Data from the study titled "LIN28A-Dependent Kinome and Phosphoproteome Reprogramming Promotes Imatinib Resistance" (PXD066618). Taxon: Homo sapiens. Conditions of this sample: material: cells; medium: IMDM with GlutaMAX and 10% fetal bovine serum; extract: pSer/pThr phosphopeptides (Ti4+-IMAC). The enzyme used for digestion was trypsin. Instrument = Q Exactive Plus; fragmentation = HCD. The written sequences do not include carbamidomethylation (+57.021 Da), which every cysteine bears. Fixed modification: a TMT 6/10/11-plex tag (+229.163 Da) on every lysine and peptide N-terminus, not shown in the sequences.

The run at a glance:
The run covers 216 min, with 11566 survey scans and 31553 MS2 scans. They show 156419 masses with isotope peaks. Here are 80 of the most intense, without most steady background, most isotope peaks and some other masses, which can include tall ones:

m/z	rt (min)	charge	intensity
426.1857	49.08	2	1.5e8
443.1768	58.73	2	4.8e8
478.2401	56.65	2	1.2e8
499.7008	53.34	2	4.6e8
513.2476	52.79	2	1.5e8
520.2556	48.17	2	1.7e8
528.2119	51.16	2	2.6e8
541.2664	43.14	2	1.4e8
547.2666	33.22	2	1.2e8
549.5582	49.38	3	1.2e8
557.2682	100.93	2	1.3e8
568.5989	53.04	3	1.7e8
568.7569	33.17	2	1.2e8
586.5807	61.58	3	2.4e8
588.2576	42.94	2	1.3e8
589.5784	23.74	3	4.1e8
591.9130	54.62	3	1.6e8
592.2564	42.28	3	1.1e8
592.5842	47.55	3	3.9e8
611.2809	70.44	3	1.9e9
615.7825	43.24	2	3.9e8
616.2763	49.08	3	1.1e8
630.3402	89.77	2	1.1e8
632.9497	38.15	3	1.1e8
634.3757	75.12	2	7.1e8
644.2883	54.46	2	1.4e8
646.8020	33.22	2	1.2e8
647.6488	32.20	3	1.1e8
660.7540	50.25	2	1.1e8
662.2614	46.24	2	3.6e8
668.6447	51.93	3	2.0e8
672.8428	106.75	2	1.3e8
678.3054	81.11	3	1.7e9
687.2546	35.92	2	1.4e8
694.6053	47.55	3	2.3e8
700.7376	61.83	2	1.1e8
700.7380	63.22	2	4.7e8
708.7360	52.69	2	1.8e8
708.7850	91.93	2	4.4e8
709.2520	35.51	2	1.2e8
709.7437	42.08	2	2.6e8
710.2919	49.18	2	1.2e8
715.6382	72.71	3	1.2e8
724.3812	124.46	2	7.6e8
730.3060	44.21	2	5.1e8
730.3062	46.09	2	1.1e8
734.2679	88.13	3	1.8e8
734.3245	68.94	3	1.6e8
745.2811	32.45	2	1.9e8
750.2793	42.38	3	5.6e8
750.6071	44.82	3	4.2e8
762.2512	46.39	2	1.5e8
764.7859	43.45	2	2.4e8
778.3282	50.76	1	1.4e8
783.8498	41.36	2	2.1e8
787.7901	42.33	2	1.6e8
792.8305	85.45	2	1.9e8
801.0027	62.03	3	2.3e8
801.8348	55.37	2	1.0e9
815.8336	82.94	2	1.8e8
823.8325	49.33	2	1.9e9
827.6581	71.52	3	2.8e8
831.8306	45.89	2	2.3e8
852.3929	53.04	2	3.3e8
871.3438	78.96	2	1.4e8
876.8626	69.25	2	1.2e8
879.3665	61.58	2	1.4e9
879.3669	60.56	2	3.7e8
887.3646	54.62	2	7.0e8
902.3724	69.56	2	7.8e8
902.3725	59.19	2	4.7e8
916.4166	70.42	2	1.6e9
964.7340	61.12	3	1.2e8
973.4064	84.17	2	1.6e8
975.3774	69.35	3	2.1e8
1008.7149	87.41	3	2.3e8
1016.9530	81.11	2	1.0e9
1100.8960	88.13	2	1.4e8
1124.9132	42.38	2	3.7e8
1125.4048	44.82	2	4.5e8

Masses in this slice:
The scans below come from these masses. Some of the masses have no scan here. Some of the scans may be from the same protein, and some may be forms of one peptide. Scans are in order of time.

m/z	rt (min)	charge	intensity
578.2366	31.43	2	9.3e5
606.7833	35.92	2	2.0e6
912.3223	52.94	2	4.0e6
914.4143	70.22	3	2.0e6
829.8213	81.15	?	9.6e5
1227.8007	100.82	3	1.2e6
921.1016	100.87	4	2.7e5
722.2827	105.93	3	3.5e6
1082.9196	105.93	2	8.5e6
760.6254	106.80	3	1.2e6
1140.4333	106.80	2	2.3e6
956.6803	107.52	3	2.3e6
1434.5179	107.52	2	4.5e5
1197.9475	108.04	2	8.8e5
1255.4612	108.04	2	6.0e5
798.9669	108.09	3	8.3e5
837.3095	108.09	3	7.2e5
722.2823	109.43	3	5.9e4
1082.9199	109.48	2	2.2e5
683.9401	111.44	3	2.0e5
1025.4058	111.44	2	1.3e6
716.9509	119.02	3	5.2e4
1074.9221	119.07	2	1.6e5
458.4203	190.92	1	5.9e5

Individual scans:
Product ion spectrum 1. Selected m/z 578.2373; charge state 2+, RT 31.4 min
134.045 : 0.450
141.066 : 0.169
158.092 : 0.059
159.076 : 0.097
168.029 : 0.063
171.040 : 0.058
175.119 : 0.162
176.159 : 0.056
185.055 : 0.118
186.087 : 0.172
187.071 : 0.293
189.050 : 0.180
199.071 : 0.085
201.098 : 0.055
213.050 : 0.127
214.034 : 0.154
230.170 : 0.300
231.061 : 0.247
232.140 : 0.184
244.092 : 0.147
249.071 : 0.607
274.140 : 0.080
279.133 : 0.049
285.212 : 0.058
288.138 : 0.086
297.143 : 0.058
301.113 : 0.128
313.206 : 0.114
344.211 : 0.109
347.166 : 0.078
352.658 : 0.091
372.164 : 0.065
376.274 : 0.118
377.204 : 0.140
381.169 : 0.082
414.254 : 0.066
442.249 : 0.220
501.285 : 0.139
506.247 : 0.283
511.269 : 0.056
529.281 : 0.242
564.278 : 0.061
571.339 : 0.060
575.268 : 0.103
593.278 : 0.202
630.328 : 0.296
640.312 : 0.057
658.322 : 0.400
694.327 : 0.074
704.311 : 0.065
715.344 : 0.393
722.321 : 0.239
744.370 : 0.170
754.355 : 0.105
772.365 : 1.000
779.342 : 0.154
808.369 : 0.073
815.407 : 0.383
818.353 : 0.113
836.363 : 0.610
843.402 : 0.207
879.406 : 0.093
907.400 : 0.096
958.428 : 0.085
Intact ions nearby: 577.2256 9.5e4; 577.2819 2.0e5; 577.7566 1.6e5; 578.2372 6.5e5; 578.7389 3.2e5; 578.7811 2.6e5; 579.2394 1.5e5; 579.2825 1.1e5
Proposed sequence: M(+15.99)ESEGGADD (0.99)
From: Heterogeneous nuclear ribonucleoproteins C1/C2 (HNRNPC, P07910) (or a close relative)
Identified fragments: y1 (134.045), y2 (249.071), b1 (377.204), b2 (506.247), b3 (593.278), b4 (722.321), b5 (779.342), b6 (836.363), b7 (907.400), y2-H2O (231.061), b2-CH4SO (442.249), b3-CH4SO (529.281), b3-H2O (575.268), b4-CH4SO (658.322), b4-H2O (704.311), b5-CH4SO (715.344), b6-CH4SO (772.365), b6-H2O (818.353), b7-CH4SO (843.402), b8-CH4SO (958.428), a4 (694.327), a6 (808.369), a7 (879.406), internal-GGA (186.087), internal-EGG (244.092), internal-GGAD (301.113), whole tag (230.170)

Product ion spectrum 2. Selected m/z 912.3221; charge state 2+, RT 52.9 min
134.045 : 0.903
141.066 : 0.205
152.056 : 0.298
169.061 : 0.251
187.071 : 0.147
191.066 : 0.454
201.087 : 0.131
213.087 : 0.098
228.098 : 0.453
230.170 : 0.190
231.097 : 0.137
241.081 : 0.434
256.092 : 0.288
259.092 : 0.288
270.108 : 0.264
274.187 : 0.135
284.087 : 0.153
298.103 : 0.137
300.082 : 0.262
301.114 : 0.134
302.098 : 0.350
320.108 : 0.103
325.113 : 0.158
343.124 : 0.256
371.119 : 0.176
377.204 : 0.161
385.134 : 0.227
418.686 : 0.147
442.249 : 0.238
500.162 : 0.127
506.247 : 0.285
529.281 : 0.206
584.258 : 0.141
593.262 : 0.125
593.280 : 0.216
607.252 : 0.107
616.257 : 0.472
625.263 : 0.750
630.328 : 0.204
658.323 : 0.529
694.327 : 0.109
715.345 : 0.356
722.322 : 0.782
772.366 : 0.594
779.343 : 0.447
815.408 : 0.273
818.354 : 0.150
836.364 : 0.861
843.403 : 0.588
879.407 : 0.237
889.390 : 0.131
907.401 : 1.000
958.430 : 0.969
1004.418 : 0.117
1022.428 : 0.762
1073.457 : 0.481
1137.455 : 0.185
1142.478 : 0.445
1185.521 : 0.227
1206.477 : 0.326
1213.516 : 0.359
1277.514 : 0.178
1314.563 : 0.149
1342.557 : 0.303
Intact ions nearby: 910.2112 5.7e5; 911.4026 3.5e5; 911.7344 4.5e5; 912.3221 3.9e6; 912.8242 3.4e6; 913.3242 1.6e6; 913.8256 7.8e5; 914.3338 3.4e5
Compared with scan 1, the neutral mass is about 668.17 Da heavier. Shared peaks include that scan's b1, b2, b3, b4, b5, b6, b7 and y1.
Proposed sequence: M(+15.99)ESEGGADDS(+79.97)AEEGD (0.99)
From: Heterogeneous nuclear ribonucleoproteins C1/C2 (HNRNPC, P07910)
Identified fragments: y1 (134.045), y2 (191.066), y3 (320.108), b1 (377.204), b2 (506.247), b3 (593.280), b4 (722.322), b5 (779.343), b6 (836.364), b7 (907.401), b8 (1022.428), b9 (1137.455), y3-H2O (302.098), b2-CH4SO (442.249), b3-CH4SO (529.281), b4-CH4SO (658.323), b5-CH4SO (715.345), b6-CH4SO (772.366), b6-H2O (818.354), b7-CH4SO (843.403), b7-H2O (889.390), b8-CH4SO (958.430), b8-H2O (1004.418), b9-CH4SO (1073.457), b10-H3PO4 (1206.477), b11-H3PO4 (1277.514), a4 (694.327), a7 (879.407), internal-GGAD (301.114), whole tag (230.170)

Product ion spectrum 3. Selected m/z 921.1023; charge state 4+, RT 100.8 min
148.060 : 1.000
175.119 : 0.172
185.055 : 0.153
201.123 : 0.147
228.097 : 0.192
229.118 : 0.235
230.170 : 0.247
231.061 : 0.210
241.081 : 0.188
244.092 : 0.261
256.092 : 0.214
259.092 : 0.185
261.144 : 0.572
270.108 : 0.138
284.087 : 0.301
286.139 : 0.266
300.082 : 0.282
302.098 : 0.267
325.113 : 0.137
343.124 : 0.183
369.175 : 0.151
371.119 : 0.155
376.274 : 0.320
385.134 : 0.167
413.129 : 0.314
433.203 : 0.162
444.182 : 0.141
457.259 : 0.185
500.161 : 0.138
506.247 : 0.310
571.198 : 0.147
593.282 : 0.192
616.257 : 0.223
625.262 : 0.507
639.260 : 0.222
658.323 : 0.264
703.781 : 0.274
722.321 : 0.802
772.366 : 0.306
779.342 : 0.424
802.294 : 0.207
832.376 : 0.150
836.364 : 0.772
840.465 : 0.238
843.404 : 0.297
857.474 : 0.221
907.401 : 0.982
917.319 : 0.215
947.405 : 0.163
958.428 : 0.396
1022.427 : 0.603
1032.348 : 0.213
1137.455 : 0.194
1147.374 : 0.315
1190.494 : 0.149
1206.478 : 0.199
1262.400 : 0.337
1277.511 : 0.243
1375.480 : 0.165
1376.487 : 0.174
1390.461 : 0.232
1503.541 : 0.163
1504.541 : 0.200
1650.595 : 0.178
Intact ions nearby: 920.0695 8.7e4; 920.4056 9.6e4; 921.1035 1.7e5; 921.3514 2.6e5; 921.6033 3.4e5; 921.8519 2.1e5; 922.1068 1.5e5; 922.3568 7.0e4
Against scan 2, the neutral mass is about 1857.75 Da heavier. The peaks in common include that scan's b2, b3, b4, b5, b6, b7, b8 and b9.
Proposed sequence: M(+15.99)ESEGGADDS(+79.97)AEEGDLLDDDDNEDRGDDQLE (0.99)
From: Heterogeneous nuclear ribonucleoproteins C1/C2 (HNRNPC, P07910)
Identified fragments: y1 (148.060), y2 (261.144), y7 (832.376), y8 (947.405), y10 (1190.494), y14 (1650.595), b2 (506.247), b3 (593.282), b4 (722.321), b5 (779.342), b6 (836.364), b7 (907.401), b8 (1022.427), b9 (1137.455), b11 (1375.480), b12 (1504.541), b4-CH4SO (658.323), b6-CH4SO (772.366), b7-CH4SO (843.404), b8-CH4SO (958.428), b10-H3PO4 (1206.478), b11-H3PO4 (1277.511), internal-DL-CO (201.123), internal-DL (229.118), internal-DD (231.061), internal-EE-H2O (241.081), internal-NE (244.092), internal-EE (259.092), internal-GDL (286.139), internal-ADD (302.098), internal-DRGD (444.182), whole tag (230.170), b11 iso1 (1376.487)

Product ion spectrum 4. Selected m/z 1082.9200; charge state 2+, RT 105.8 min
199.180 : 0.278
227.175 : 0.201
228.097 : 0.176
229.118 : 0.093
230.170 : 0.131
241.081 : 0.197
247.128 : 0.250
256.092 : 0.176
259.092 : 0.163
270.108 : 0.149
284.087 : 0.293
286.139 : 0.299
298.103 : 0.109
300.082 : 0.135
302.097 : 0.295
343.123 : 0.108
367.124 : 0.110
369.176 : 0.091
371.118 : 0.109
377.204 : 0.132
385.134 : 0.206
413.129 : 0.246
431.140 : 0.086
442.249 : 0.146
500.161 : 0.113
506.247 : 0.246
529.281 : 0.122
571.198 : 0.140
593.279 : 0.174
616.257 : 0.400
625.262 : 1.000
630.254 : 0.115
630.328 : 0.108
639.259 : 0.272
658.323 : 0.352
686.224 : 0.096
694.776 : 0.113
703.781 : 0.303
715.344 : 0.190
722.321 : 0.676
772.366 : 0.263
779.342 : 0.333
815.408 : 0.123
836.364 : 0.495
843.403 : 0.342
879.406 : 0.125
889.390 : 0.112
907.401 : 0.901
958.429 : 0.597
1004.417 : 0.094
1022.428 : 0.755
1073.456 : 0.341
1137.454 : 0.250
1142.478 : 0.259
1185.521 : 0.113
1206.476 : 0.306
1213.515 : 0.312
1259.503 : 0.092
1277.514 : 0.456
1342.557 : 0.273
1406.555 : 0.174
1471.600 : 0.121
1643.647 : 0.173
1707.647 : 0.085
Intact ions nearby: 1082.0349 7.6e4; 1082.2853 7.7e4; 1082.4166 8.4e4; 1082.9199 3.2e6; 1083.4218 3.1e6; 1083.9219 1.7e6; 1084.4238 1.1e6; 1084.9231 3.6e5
Relative to scan 2, this peptide measures about 341.20 Da heavier. Recurring here: scan 2's b2, b3, b4, b5, b6, b7, b8 and b9.
Proposed sequence: M(+15.99)ESEGGADDS(+79.97)AEEGDLLD (0.99)
From: Heterogeneous nuclear ribonucleoproteins C1/C2 (HNRNPC, P07910)
Identified fragments: y2 (247.128), b1 (377.204), b2 (506.247), b3 (593.279), b4 (722.321), b5 (779.342), b6 (836.364), b7 (907.401), b8 (1022.428), b9 (1137.454), y2-H2O (229.118), b2-CH4SO (442.249), b3-CH4SO (529.281), b4-CH4SO (658.323), b5-CH4SO (715.344), b6-CH4SO (772.366), b7-CH4SO (843.403), b7-H2O (889.390), b8-CH4SO (958.429), b8-H2O (1004.417), b9-CH4SO (1073.456), b10-H3PO4 (1206.476), b11-H3PO4 (1277.514), b12-H3PO4 (1406.555), b15-H3PO4 (1707.647), a7 (879.406), internal-GDL (286.139), internal-ADD (302.097), internal-EEGD (431.140), whole tag (230.170)

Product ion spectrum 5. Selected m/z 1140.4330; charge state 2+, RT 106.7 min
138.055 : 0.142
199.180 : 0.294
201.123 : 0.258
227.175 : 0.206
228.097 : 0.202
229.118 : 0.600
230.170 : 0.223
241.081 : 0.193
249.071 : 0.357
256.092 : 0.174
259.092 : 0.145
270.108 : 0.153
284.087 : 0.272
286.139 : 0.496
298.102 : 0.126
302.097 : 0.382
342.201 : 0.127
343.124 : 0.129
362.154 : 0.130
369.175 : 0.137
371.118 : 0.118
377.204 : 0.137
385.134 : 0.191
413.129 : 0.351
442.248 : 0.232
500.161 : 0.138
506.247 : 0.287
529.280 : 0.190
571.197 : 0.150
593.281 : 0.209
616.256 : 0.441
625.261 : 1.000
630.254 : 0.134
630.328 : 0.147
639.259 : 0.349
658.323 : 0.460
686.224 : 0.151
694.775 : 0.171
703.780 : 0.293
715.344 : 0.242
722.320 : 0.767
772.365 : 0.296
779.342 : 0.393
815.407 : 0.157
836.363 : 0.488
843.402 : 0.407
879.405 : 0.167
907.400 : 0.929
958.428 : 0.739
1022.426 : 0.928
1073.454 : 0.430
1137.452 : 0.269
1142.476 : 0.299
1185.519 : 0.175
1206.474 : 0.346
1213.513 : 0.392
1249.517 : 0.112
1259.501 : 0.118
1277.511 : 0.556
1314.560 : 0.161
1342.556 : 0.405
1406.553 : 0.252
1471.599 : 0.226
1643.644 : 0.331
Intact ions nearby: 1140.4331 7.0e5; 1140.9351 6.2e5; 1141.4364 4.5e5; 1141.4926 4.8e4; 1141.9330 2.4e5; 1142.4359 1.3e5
Against scan 4, the neutral mass is about 115.03 Da heavier. Shared peaks include scan 4's b2, b3, b4, b5, b6, b7, b8 and b9. Moved by the same mass: that scan's y2 to 362.154 (y3 here).
Proposed sequence: M(+15.99)ESEGGADDS(+79.97)AEEGDLLDD (0.99)
From: Heterogeneous nuclear ribonucleoproteins C1/C2 (HNRNPC, P07910)
Identified fragments: y2 (249.071), y3 (362.154), b1 (377.204), b2 (506.247), b3 (593.281), b4 (722.320), b5 (779.342), b6 (836.363), b7 (907.400), b8 (1022.426), b9 (1137.452), b2-CH4SO (442.248), b3-CH4SO (529.280), b4-CH4SO (658.323), b5-CH4SO (715.344), b6-CH4SO (772.365), b7-CH4SO (843.402), b8-CH4SO (958.428), b9-CH4SO (1073.454), b10-H3PO4 (1206.474), b11-H3PO4 (1277.511), b12-H3PO4 (1406.553), a7 (879.405), internal-GDL (286.139), internal-ADD (302.097), internal-DLL (342.201), whole tag (230.170)

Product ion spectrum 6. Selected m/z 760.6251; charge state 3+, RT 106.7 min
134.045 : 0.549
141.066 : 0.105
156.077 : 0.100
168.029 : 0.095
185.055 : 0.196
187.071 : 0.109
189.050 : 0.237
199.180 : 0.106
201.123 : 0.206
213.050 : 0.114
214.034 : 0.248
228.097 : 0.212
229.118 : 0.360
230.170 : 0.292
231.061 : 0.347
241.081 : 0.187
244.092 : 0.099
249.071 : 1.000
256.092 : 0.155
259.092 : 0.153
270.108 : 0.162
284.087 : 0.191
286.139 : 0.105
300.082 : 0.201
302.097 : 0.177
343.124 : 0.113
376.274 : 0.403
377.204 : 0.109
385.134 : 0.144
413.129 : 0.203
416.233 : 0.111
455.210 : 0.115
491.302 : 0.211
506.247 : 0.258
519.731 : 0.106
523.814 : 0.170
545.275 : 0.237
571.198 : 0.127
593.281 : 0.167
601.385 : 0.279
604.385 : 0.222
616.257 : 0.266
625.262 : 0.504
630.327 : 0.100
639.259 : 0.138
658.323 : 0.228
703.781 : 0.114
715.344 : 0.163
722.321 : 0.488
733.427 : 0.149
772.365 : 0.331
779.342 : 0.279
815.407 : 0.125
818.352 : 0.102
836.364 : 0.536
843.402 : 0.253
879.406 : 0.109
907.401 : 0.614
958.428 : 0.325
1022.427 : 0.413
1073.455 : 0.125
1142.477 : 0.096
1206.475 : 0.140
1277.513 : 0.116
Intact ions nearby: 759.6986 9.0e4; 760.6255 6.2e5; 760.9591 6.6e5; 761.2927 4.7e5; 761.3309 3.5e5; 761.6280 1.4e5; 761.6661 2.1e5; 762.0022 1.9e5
Same neutral mass as scan 5, in a different charge state and at about the same time. Shared peaks include that scan's b2, b3, b4, b5, b6, b7, b8 and y2.
Proposed sequence: M(+15.99)ESEGGADDS(+79.97)AEEGDLLDD (0.99)
From: Heterogeneous nuclear ribonucleoproteins C1/C2 (HNRNPC, P07910)
Identified fragments: y1 (134.045), y2 (249.071), b1 (377.204), b2 (506.247), b3 (593.281), b4 (722.321), b5 (779.342), b6 (836.364), b7 (907.401), b8 (1022.427), y2-H2O (231.061), b4-CH4SO (658.323), b5-CH4SO (715.344), b6-CH4SO (772.365), b6-H2O (818.352), b7-CH4SO (843.402), b8-CH4SO (958.428), b9-CH4SO (1073.455), b10-H3PO4 (1206.475), b11-H3PO4 (1277.513), a7 (879.406), internal-EGG (244.092), internal-GDL (286.139), internal-ADD (302.097), whole tag (230.170)

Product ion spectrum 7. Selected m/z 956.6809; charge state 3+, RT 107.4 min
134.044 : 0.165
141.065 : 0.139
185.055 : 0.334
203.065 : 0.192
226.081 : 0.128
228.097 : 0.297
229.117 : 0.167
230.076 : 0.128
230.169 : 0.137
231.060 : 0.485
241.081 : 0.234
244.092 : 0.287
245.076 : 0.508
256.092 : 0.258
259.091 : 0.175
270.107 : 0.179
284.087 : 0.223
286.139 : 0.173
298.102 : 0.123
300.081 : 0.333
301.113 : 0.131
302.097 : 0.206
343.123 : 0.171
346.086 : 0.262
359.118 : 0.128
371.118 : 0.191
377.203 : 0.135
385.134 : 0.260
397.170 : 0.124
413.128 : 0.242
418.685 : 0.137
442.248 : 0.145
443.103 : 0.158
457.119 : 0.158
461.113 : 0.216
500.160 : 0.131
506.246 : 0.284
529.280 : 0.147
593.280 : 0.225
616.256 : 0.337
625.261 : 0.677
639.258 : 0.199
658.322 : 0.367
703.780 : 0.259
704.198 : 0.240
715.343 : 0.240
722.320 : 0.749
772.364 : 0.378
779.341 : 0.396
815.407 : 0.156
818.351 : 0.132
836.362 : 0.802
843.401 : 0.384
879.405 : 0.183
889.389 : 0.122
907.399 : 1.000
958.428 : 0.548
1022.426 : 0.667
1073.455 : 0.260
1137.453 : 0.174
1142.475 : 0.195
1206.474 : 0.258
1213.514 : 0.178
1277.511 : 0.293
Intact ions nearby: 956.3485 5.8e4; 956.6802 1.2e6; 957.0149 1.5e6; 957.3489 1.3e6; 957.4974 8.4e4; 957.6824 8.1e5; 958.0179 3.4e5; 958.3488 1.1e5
Against scan 6, this peptide measures about 588.17 Da heavier. The peaks in common include scan 6's b2, b3, b4, b5, b6, b7, b8 and y1.
Proposed sequence: M(+15.99)ESEGGADDS(+79.97)AEEGDLLDDDDNED (0.99)
From: Heterogeneous nuclear ribonucleoproteins C1/C2 (HNRNPC, P07910)
Identified fragments: y1 (134.044), b1 (377.203), b2 (506.246), b3 (593.280), b4 (722.320), b5 (779.341), b6 (836.362), b7 (907.399), b8 (1022.426), b9 (1137.453), y2-H2O (245.076), y3-H2O (359.118), y6-H2O (704.198), b2-CH4SO (442.248), b3-CH4SO (529.280), b4-CH4SO (658.322), b5-CH4SO (715.343), b6-CH4SO (772.364), b6-H2O (818.351), b7-CH4SO (843.401), b7-H2O (889.389), b8-CH4SO (958.428), b9-CH4SO (1073.455), b10-H3PO4 (1206.474), b11-H3PO4 (1277.511), a7 (879.405), internal-EGG-H2O (226.081), internal-EGG (244.092), internal-GDL (286.139), internal-GGAD (301.113), internal-ADD (302.097), internal-DDD (346.086), internal-DDDD (461.113), whole tag (230.169)

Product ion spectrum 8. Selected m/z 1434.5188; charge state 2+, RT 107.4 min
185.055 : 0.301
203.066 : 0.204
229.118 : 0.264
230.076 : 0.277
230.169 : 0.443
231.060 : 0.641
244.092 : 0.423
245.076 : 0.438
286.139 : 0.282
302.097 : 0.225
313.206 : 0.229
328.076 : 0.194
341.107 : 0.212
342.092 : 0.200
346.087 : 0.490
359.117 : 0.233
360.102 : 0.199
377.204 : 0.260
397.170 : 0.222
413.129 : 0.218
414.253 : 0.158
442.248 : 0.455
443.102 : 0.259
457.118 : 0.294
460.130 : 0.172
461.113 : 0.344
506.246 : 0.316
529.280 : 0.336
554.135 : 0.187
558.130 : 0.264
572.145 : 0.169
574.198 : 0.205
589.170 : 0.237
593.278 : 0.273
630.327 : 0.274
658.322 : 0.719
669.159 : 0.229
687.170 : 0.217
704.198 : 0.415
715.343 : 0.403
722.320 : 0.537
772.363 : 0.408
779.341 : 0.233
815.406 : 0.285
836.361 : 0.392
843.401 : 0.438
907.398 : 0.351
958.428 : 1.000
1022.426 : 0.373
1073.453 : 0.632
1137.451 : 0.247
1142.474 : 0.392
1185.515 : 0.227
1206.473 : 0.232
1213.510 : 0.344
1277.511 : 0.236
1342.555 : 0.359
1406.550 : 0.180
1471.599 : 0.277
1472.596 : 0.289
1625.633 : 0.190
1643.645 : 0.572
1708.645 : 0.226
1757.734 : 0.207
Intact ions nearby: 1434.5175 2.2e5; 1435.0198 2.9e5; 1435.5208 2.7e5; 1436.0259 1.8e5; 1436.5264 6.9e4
Same neutral mass as scan 7, in a different charge state and at about the same time. Recurring here: that scan's b2, b3, b4, b5, b6, b7, b8 and b9.
Proposed sequence: M(+15.99)ESEGGADDS(+79.97)AEEGDLLDDDDNED (0.99)
From: Heterogeneous nuclear ribonucleoproteins C1/C2 (HNRNPC, P07910)
Identified fragments: b1 (377.204), b2 (506.246), b3 (593.278), b4 (722.320), b5 (779.341), b6 (836.361), b7 (907.398), b8 (1022.426), b9 (1137.451), y2-H2O (245.076), y3-H2O (359.117), y3-NH3 (360.102), y5-H2O (589.170), y6-H2O (704.198), b2-CH4SO (442.248), b3-CH4SO (529.280), b4-CH4SO (658.322), b5-CH4SO (715.343), b6-CH4SO (772.363), b7-CH4SO (843.401), b8-CH4SO (958.428), b9-CH4SO (1073.453), b10-H3PO4 (1206.473), b11-H3PO4 (1277.511), b12-H3PO4 (1406.550), internal-EGG (244.092), internal-GDL (286.139), internal-ADD (302.097), internal-DDD (346.087), internal-DDDN (460.130), internal-DDDD (461.113), whole tag (230.169)

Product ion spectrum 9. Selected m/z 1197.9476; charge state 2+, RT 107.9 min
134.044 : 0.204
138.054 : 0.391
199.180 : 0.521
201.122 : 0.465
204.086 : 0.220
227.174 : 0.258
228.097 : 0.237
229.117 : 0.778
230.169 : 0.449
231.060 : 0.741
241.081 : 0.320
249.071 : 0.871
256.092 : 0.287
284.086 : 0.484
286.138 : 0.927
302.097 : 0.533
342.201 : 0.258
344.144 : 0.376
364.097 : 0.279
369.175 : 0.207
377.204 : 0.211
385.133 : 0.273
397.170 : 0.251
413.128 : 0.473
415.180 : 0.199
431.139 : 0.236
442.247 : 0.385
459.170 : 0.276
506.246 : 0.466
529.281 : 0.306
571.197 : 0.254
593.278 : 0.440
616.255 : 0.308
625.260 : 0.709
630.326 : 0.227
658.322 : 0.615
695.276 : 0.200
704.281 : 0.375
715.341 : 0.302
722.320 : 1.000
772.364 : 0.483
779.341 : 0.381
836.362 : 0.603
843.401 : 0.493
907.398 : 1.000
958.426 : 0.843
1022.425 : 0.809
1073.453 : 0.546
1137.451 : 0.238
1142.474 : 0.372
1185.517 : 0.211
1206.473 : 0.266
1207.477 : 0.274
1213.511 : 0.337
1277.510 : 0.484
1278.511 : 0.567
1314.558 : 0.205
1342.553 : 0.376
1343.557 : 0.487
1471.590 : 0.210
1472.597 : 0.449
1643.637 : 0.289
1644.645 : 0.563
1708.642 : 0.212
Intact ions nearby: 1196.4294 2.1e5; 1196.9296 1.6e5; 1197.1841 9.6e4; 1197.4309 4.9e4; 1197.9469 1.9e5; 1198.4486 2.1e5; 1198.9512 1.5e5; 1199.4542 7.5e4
Relative to scan 6, this peptide measures about 115.03 Da heavier. The peaks in common include scan 6's b3, b4, b5, b6, b7, b8, y1 and y2.
Proposed sequence: M(+15.99)ESEGGADDS(+79.97)AEEGDLLDDD (0.99)
From: Heterogeneous nuclear ribonucleoproteins C1/C2 (HNRNPC, P07910)
Identified fragments: y1 (134.044), y2 (249.071), y3 (364.097), b1 (377.204), b2 (506.246), b3 (593.278), b4 (722.320), b5 (779.341), b6 (836.362), b7 (907.398), b8 (1022.425), b9 (1137.451), y2-H2O (231.060), y4-H2O (459.170), b2-CH4SO (442.247), b3-CH4SO (529.281), b4-CH4SO (658.322), b5-CH4SO (715.341), b6-CH4SO (772.364), b7-CH4SO (843.401), b8-CH4SO (958.426), b9-CH4SO (1073.453), b10-H3PO4 (1206.473), b11-H3PO4 (1277.510), internal-GDL (286.138), internal-ADD (302.097), internal-DLL (342.201), internal-LDD (344.144), internal-EGDL (415.180), internal-EEGD (431.139), whole tag (230.169), b10-H3PO4 iso1 (1207.477), b11-H3PO4 iso1 (1278.511)

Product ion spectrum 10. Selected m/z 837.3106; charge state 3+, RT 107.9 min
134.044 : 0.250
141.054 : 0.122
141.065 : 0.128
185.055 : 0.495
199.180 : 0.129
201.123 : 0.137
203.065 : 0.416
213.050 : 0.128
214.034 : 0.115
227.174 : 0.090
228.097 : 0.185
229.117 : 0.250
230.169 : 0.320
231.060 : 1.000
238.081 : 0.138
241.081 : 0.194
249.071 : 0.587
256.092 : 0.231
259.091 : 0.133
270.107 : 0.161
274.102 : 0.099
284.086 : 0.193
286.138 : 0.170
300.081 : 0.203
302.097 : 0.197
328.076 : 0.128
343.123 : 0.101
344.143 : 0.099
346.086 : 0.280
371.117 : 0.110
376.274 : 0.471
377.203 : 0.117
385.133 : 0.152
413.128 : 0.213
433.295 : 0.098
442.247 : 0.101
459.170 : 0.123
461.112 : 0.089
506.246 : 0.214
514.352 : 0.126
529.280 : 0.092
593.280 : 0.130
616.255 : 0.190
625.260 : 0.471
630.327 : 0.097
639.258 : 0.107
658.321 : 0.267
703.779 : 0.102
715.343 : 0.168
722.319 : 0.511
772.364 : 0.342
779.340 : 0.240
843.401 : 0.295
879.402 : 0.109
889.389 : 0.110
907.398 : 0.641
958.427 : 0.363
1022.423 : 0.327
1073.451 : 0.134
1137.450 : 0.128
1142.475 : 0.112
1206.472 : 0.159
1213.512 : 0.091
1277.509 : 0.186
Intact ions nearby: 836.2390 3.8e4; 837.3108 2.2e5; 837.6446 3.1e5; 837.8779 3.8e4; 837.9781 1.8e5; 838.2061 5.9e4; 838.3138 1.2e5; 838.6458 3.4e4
Against scan 9, this peptide measures about 115.03 Da heavier. Recurring here: that scan's b3, b4, b5, b7, b8, b9, y1 and y2.
Proposed sequence: M(+15.99)ESEGGADDS(+79.97)AEEGDLLDDDD (0.99)
From: Heterogeneous nuclear ribonucleoproteins C1/C2 (HNRNPC, P07910)
Identified fragments: y1 (134.044), y2 (249.071), b1 (377.203), b2 (506.246), b3 (593.280), b4 (722.319), b5 (779.340), b7 (907.398), b8 (1022.423), b9 (1137.450), y2-H2O (231.060), y3-H2O (346.086), y4-H2O (461.112), b2-CH4SO (442.247), b3-CH4SO (529.280), b4-CH4SO (658.321), b5-CH4SO (715.343), b6-CH4SO (772.364), b7-CH4SO (843.401), b7-H2O (889.389), b8-CH4SO (958.427), b9-CH4SO (1073.451), b11-H3PO4 (1277.509), a7 (879.402), internal-SEG-H2O (256.092), internal-SEG (274.102), internal-GDL (286.138), internal-ADD (302.097), internal-LDD (344.143), internal-LDDD (459.170), whole tag (230.169)

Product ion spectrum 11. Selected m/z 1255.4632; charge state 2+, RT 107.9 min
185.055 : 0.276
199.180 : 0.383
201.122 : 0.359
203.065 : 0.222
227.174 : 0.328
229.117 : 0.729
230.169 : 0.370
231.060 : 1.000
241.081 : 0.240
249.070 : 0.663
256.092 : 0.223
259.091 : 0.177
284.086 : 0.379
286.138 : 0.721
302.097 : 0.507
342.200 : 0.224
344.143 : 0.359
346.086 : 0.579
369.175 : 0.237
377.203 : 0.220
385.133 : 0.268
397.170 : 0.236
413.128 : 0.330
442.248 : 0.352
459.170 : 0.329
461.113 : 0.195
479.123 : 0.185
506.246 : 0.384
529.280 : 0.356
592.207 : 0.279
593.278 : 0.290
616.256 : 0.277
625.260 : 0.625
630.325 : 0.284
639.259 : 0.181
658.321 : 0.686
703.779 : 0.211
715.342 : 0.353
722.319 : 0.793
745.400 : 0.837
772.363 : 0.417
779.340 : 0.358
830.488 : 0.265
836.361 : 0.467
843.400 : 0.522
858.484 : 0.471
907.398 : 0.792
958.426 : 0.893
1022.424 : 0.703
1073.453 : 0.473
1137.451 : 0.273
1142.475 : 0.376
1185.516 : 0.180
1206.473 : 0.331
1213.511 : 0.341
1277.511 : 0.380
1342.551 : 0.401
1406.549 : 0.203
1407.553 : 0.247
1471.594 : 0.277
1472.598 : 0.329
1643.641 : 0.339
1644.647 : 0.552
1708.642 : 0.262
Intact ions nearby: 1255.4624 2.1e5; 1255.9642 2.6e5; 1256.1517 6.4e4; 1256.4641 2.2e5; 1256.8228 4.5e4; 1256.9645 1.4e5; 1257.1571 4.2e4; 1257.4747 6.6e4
Same neutral mass as scan 10, in a different charge state and at about the same time. The peaks in common include that scan's b2, b3, b4, b5, b7, b8, b9 and y2.
Proposed sequence: M(+15.99)ESEGGADDS(+79.97)AEEGDLLDDDD (0.99)
From: Heterogeneous nuclear ribonucleoproteins C1/C2 (HNRNPC, P07910)
Identified fragments: y2 (249.070), y4 (479.123), y5 (592.207), b1 (377.203), b2 (506.246), b3 (593.278), b4 (722.319), b5 (779.340), b6 (836.361), b7 (907.398), b8 (1022.424), b9 (1137.451), y2-H2O (231.060), y3-H2O (346.086), y4-H2O (461.113), b2-CH4SO (442.248), b3-CH4SO (529.280), b4-CH4SO (658.321), b5-CH4SO (715.342), b6-CH4SO (772.363), b7-CH4SO (843.400), b8-CH4SO (958.426), b9-CH4SO (1073.453), b11-H3PO4 (1277.511), b12-H3PO4 (1406.549), internal-GDL (286.138), internal-ADD (302.097), internal-DLL (342.200), internal-LDD (344.143), internal-LDDD (459.170), whole tag (230.169), b12-H3PO4 iso1 (1407.553)

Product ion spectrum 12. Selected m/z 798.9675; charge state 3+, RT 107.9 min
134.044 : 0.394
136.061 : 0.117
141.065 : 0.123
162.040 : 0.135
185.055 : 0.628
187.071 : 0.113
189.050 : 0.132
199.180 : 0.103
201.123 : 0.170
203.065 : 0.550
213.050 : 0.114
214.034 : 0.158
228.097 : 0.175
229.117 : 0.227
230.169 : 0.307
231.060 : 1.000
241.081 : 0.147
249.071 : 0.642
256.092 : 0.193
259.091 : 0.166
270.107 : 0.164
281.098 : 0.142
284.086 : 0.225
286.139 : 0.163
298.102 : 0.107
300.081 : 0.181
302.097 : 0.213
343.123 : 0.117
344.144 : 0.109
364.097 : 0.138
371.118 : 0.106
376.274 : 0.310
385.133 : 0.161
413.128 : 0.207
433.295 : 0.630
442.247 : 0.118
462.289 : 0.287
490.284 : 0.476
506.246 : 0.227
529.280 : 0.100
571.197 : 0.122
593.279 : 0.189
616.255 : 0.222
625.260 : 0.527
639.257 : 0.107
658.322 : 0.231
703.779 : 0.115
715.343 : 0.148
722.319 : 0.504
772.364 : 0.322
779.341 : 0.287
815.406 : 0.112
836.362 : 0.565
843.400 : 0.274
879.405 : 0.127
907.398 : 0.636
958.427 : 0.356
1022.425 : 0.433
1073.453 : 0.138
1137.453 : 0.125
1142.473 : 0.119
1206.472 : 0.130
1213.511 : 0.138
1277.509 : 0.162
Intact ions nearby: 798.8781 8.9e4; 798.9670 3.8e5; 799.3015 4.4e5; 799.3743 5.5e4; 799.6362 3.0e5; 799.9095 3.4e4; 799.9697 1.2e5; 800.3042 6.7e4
Same neutral mass as scan 9, at another charge and at about the same time. The peaks in common include that scan's b5, b6, b7, b8, b9, y1, y2 and y3.
Proposed sequence: M(+15.99)ESEGGADDS(+79.97)AEEGDLLDDD (0.99)
From: Heterogeneous nuclear ribonucleoproteins C1/C2 (HNRNPC, P07910)
Identified fragments: y1 (134.044), y2 (249.071), y3 (364.097), b2 (506.246), b3 (593.279), b4 (722.319), b5 (779.341), b6 (836.362), b7 (907.398), b8 (1022.425), b9 (1137.453), y2-H2O (231.060), b2-CH4SO (442.247), b3-CH4SO (529.280), b4-CH4SO (658.322), b5-CH4SO (715.343), b6-CH4SO (772.364), b7-CH4SO (843.400), b8-CH4SO (958.427), b9-CH4SO (1073.453), b10-H3PO4 (1206.472), b11-H3PO4 (1277.509), a7 (879.405), internal-GDL (286.139), internal-ADD (302.097), internal-LDD (344.144), whole tag (230.169)

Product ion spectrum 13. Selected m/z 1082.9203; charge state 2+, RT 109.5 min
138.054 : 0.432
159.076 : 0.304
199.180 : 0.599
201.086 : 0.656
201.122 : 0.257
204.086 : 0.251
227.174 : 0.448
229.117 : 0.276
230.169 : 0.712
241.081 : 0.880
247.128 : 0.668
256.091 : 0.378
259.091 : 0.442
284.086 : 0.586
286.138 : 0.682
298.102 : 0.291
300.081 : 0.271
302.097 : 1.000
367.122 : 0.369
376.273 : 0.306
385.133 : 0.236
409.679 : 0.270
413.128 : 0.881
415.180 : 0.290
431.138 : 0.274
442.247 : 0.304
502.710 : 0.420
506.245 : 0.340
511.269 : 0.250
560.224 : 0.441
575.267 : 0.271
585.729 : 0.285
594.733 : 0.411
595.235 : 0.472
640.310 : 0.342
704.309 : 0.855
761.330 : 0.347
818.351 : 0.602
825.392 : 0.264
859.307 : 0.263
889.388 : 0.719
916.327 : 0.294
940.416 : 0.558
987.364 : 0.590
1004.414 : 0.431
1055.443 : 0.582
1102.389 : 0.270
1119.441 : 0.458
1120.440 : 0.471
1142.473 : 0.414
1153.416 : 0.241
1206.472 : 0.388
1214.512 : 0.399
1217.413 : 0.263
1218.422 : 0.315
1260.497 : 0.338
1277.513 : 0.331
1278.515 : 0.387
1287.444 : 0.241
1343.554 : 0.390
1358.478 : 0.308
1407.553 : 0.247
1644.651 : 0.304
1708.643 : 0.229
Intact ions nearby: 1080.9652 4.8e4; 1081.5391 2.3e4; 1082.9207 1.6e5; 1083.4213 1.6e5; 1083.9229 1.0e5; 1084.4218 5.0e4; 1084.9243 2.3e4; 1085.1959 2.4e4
Proposed sequence: M(+15.99)ES(+79.97)EGGADDSAEEGDLLD (0.99)
From: Heterogeneous nuclear ribonucleoproteins C1/C2 (HNRNPC, P07910)
Identified fragments: y2 (247.128), b2 (506.245), b5 (859.307), b6 (916.327), b7 (987.364), b8 (1102.389), b9 (1217.413), y2-H2O (229.117), b2-CH4SO (442.247), b3-H3PO4 (575.267), b4-H3PO4 (704.309), b5-H3PO4 (761.330), b6-H3PO4 (818.351), b7-H3PO4 (889.388), b8-H3PO4 (1004.414), b9-H3PO4 (1119.441), b9-CH4SO (1153.416), b10-H3PO4 (1206.472), b11-H3PO4 (1277.513), internal-GDL (286.138), internal-ADD (302.097), internal-EGDL (415.180), internal-EEGD (431.138), whole tag (230.169), b9-H3PO4 iso1 (1120.440), b9 iso1 (1218.422), b11-H3PO4 iso1 (1278.515)

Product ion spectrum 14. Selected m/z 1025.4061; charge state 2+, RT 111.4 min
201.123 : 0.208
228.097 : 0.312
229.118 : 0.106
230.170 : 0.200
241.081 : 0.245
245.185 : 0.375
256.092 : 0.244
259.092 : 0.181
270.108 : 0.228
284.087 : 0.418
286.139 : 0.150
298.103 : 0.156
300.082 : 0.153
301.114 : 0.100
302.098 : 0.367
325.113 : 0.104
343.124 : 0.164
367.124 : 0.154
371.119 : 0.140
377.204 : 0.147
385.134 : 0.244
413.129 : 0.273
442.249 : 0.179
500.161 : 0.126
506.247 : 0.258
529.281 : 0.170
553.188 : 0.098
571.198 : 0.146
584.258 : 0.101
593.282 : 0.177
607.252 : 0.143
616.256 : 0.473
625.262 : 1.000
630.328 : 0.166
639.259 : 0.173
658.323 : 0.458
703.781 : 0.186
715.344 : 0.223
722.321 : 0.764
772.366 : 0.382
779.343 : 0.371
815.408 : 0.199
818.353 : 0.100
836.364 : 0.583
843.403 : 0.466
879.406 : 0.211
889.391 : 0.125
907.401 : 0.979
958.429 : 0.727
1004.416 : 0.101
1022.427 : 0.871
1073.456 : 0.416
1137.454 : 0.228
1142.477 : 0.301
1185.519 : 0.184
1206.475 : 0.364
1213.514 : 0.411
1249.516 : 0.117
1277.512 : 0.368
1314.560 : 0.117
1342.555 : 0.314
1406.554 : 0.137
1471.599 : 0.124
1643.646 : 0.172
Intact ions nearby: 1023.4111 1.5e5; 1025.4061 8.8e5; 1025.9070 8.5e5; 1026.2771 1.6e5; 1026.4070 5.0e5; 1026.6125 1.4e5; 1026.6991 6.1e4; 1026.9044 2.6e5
Compared with scan 4, the neutral mass is about 115.03 Da lighter. Recurring here: that scan's b2, b3, b4, b5, b6, b7, b8 and b9.
Proposed sequence: M(+15.99)ESEGGADDS(+79.97)AEEGDLL (0.99)
From: Heterogeneous nuclear ribonucleoproteins C1/C2 (HNRNPC, P07910)
Identified fragments: y2 (245.185), b1 (377.204), b2 (506.247), b3 (593.282), b4 (722.321), b5 (779.343), b6 (836.364), b7 (907.401), b8 (1022.427), b9 (1137.454), b2-CH4SO (442.249), b3-CH4SO (529.281), b4-CH4SO (658.323), b5-CH4SO (715.344), b6-CH4SO (772.366), b6-H2O (818.353), b7-CH4SO (843.403), b7-H2O (889.391), b8-CH4SO (958.429), b8-H2O (1004.416), b9-CH4SO (1073.456), b10-H3PO4 (1206.475), b11-H3PO4 (1277.512), b12-H3PO4 (1406.554), a7 (879.406), internal-GDL (286.139), internal-GGAD (301.114), internal-ADD (302.098), whole tag (230.170)

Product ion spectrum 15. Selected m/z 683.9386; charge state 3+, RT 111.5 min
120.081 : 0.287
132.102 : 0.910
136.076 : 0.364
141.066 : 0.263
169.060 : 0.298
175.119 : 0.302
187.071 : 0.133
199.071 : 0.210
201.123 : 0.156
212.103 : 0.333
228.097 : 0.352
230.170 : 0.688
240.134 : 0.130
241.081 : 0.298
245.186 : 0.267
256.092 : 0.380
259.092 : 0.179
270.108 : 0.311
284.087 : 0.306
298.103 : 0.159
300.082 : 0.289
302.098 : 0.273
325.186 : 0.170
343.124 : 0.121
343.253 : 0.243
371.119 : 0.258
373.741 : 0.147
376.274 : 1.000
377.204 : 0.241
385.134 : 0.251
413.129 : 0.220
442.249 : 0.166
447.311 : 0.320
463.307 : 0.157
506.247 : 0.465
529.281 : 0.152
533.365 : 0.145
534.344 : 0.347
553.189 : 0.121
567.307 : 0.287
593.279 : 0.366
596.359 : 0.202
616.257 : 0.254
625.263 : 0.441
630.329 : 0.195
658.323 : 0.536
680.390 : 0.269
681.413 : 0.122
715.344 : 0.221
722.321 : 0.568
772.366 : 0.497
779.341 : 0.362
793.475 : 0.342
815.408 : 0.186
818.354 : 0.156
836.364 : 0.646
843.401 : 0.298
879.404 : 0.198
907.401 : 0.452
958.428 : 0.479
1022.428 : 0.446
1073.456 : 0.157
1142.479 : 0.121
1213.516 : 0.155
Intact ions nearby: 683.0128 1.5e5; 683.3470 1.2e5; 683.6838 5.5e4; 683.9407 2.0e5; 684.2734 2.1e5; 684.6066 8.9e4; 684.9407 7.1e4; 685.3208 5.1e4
Same neutral mass as scan 14, in a different charge state and at about the same time. The peaks in common include that scan's b2, b3, b4, b5, b6, b7, b8 and y2.
Proposed sequence: M(+15.99)ESEGGADDS(+79.97)AEEGDLL (0.99)
From: Heterogeneous nuclear ribonucleoproteins C1/C2 (HNRNPC, P07910)
Identified fragments: y1 (132.102), y2 (245.186), b1 (377.204), b2 (506.247), b3 (593.279), b4 (722.321), b5 (779.341), b6 (836.364), b7 (907.401), b8 (1022.428), b2-CH4SO (442.249), b3-CH4SO (529.281), b4-CH4SO (658.323), b5-CH4SO (715.344), b6-CH4SO (772.366), b6-H2O (818.354), b7-CH4SO (843.401), b8-CH4SO (958.428), b9-CH4SO (1073.456), a7 (879.404), internal-ADD (302.098), whole tag (230.170)

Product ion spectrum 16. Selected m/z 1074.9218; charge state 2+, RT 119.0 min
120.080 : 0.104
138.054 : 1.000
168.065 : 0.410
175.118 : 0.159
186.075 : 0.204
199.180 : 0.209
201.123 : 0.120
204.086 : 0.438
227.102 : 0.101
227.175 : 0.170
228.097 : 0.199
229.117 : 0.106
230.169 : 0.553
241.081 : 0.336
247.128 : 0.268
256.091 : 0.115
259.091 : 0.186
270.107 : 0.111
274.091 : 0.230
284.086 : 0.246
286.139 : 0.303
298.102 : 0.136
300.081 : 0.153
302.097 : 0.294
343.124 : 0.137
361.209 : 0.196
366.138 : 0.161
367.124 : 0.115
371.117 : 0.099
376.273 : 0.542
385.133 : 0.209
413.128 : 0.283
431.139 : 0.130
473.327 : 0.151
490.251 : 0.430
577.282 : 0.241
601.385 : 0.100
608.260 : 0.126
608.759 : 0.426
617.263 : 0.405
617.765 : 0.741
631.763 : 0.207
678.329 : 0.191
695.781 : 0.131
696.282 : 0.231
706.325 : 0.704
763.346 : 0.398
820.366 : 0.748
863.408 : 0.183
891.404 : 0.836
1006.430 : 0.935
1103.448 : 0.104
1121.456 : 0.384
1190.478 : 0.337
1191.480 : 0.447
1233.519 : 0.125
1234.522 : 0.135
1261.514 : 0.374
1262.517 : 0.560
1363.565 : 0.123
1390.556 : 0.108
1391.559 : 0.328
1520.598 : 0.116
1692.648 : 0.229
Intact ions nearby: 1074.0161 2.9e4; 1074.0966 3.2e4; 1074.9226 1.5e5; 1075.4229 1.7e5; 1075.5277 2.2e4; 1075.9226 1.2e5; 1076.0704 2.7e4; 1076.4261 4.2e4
Compared with scan 4, the neutral mass is about 16.00 Da lighter. Recurring here: scan 4's y2. Moved by the same mass: scan 4's b1 to 361.209, b2 to 490.251, b3 to 577.282, b4 to 706.325, b5 to 763.346.
Proposed sequence: MESEGGADDS(+79.97)AEEGDLLD (0.99)
From: Heterogeneous nuclear ribonucleoproteins C1/C2 (HNRNPC, P07910)
Identified fragments: y2 (247.128), b1 (361.209), b2 (490.251), b3 (577.282), b4 (706.325), b5 (763.346), b6 (820.366), b7 (891.404), b8 (1006.430), b9 (1121.456), y2-H2O (229.117), b9-H2O (1103.448), b10-H3PO4 (1190.478), b11-H3PO4 (1261.514), b12-H3PO4 (1390.556), a4 (678.329), a7 (863.408), internal-GDL (286.139), internal-ADD (302.097), internal-EEGD (431.139), whole tag (230.169), b10-H3PO4 iso1 (1191.480), b11-H3PO4 iso1 (1262.517)

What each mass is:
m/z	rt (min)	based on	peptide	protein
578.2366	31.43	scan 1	M(+15.99)ESEGGADD	HNRNPC (or a close relative)
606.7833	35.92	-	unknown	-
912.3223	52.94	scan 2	M(+15.99)ESEGGADDS(+79.97)AEEGD	HNRNPC
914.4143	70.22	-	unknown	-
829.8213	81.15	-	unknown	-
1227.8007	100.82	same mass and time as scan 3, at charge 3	M(+15.99)ESEGGADDS(+79.97)AEEGDLLDDDDNEDRGDDQLE	HNRNPC
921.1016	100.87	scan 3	M(+15.99)ESEGGADDS(+79.97)AEEGDLLDDDDNEDRGDDQLE	HNRNPC
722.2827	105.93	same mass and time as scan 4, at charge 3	M(+15.99)ESEGGADDS(+79.97)AEEGDLLD	HNRNPC
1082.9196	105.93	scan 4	M(+15.99)ESEGGADDS(+79.97)AEEGDLLD	HNRNPC
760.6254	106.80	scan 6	M(+15.99)ESEGGADDS(+79.97)AEEGDLLDD	HNRNPC
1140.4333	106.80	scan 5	M(+15.99)ESEGGADDS(+79.97)AEEGDLLDD	HNRNPC
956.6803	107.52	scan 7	M(+15.99)ESEGGADDS(+79.97)AEEGDLLDDDDNED	HNRNPC
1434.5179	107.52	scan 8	M(+15.99)ESEGGADDS(+79.97)AEEGDLLDDDDNED	HNRNPC
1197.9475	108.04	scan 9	M(+15.99)ESEGGADDS(+79.97)AEEGDLLDDD	HNRNPC
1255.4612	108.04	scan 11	M(+15.99)ESEGGADDS(+79.97)AEEGDLLDDDD	HNRNPC
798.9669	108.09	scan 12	M(+15.99)ESEGGADDS(+79.97)AEEGDLLDDD	HNRNPC
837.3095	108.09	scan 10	M(+15.99)ESEGGADDS(+79.97)AEEGDLLDDDD	HNRNPC
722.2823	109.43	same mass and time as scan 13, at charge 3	M(+15.99)ES(+79.97)EGGADDSAEEGDLLD	HNRNPC
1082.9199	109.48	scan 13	M(+15.99)ES(+79.97)EGGADDSAEEGDLLD	HNRNPC
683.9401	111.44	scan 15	M(+15.99)ESEGGADDS(+79.97)AEEGDLL	HNRNPC
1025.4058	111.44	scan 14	M(+15.99)ESEGGADDS(+79.97)AEEGDLL	HNRNPC
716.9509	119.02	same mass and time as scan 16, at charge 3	MESEGGADDS(+79.97)AEEGDLLD	HNRNPC
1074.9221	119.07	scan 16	MESEGGADDS(+79.97)AEEGDLLD	HNRNPC
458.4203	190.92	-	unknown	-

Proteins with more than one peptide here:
- Scans 1, 2, 3, 4, 5, 6, 7, 8, 9, 10, 11, 12, 13, 14, 15 and 16: 9 peptides of Heterogeneous nuclear ribonucleoproteins C1/C2 (HNRNPC, P07910). These scans cover residues 251-281 of its 306 residues. 1 of the peptides could also come from a close relative.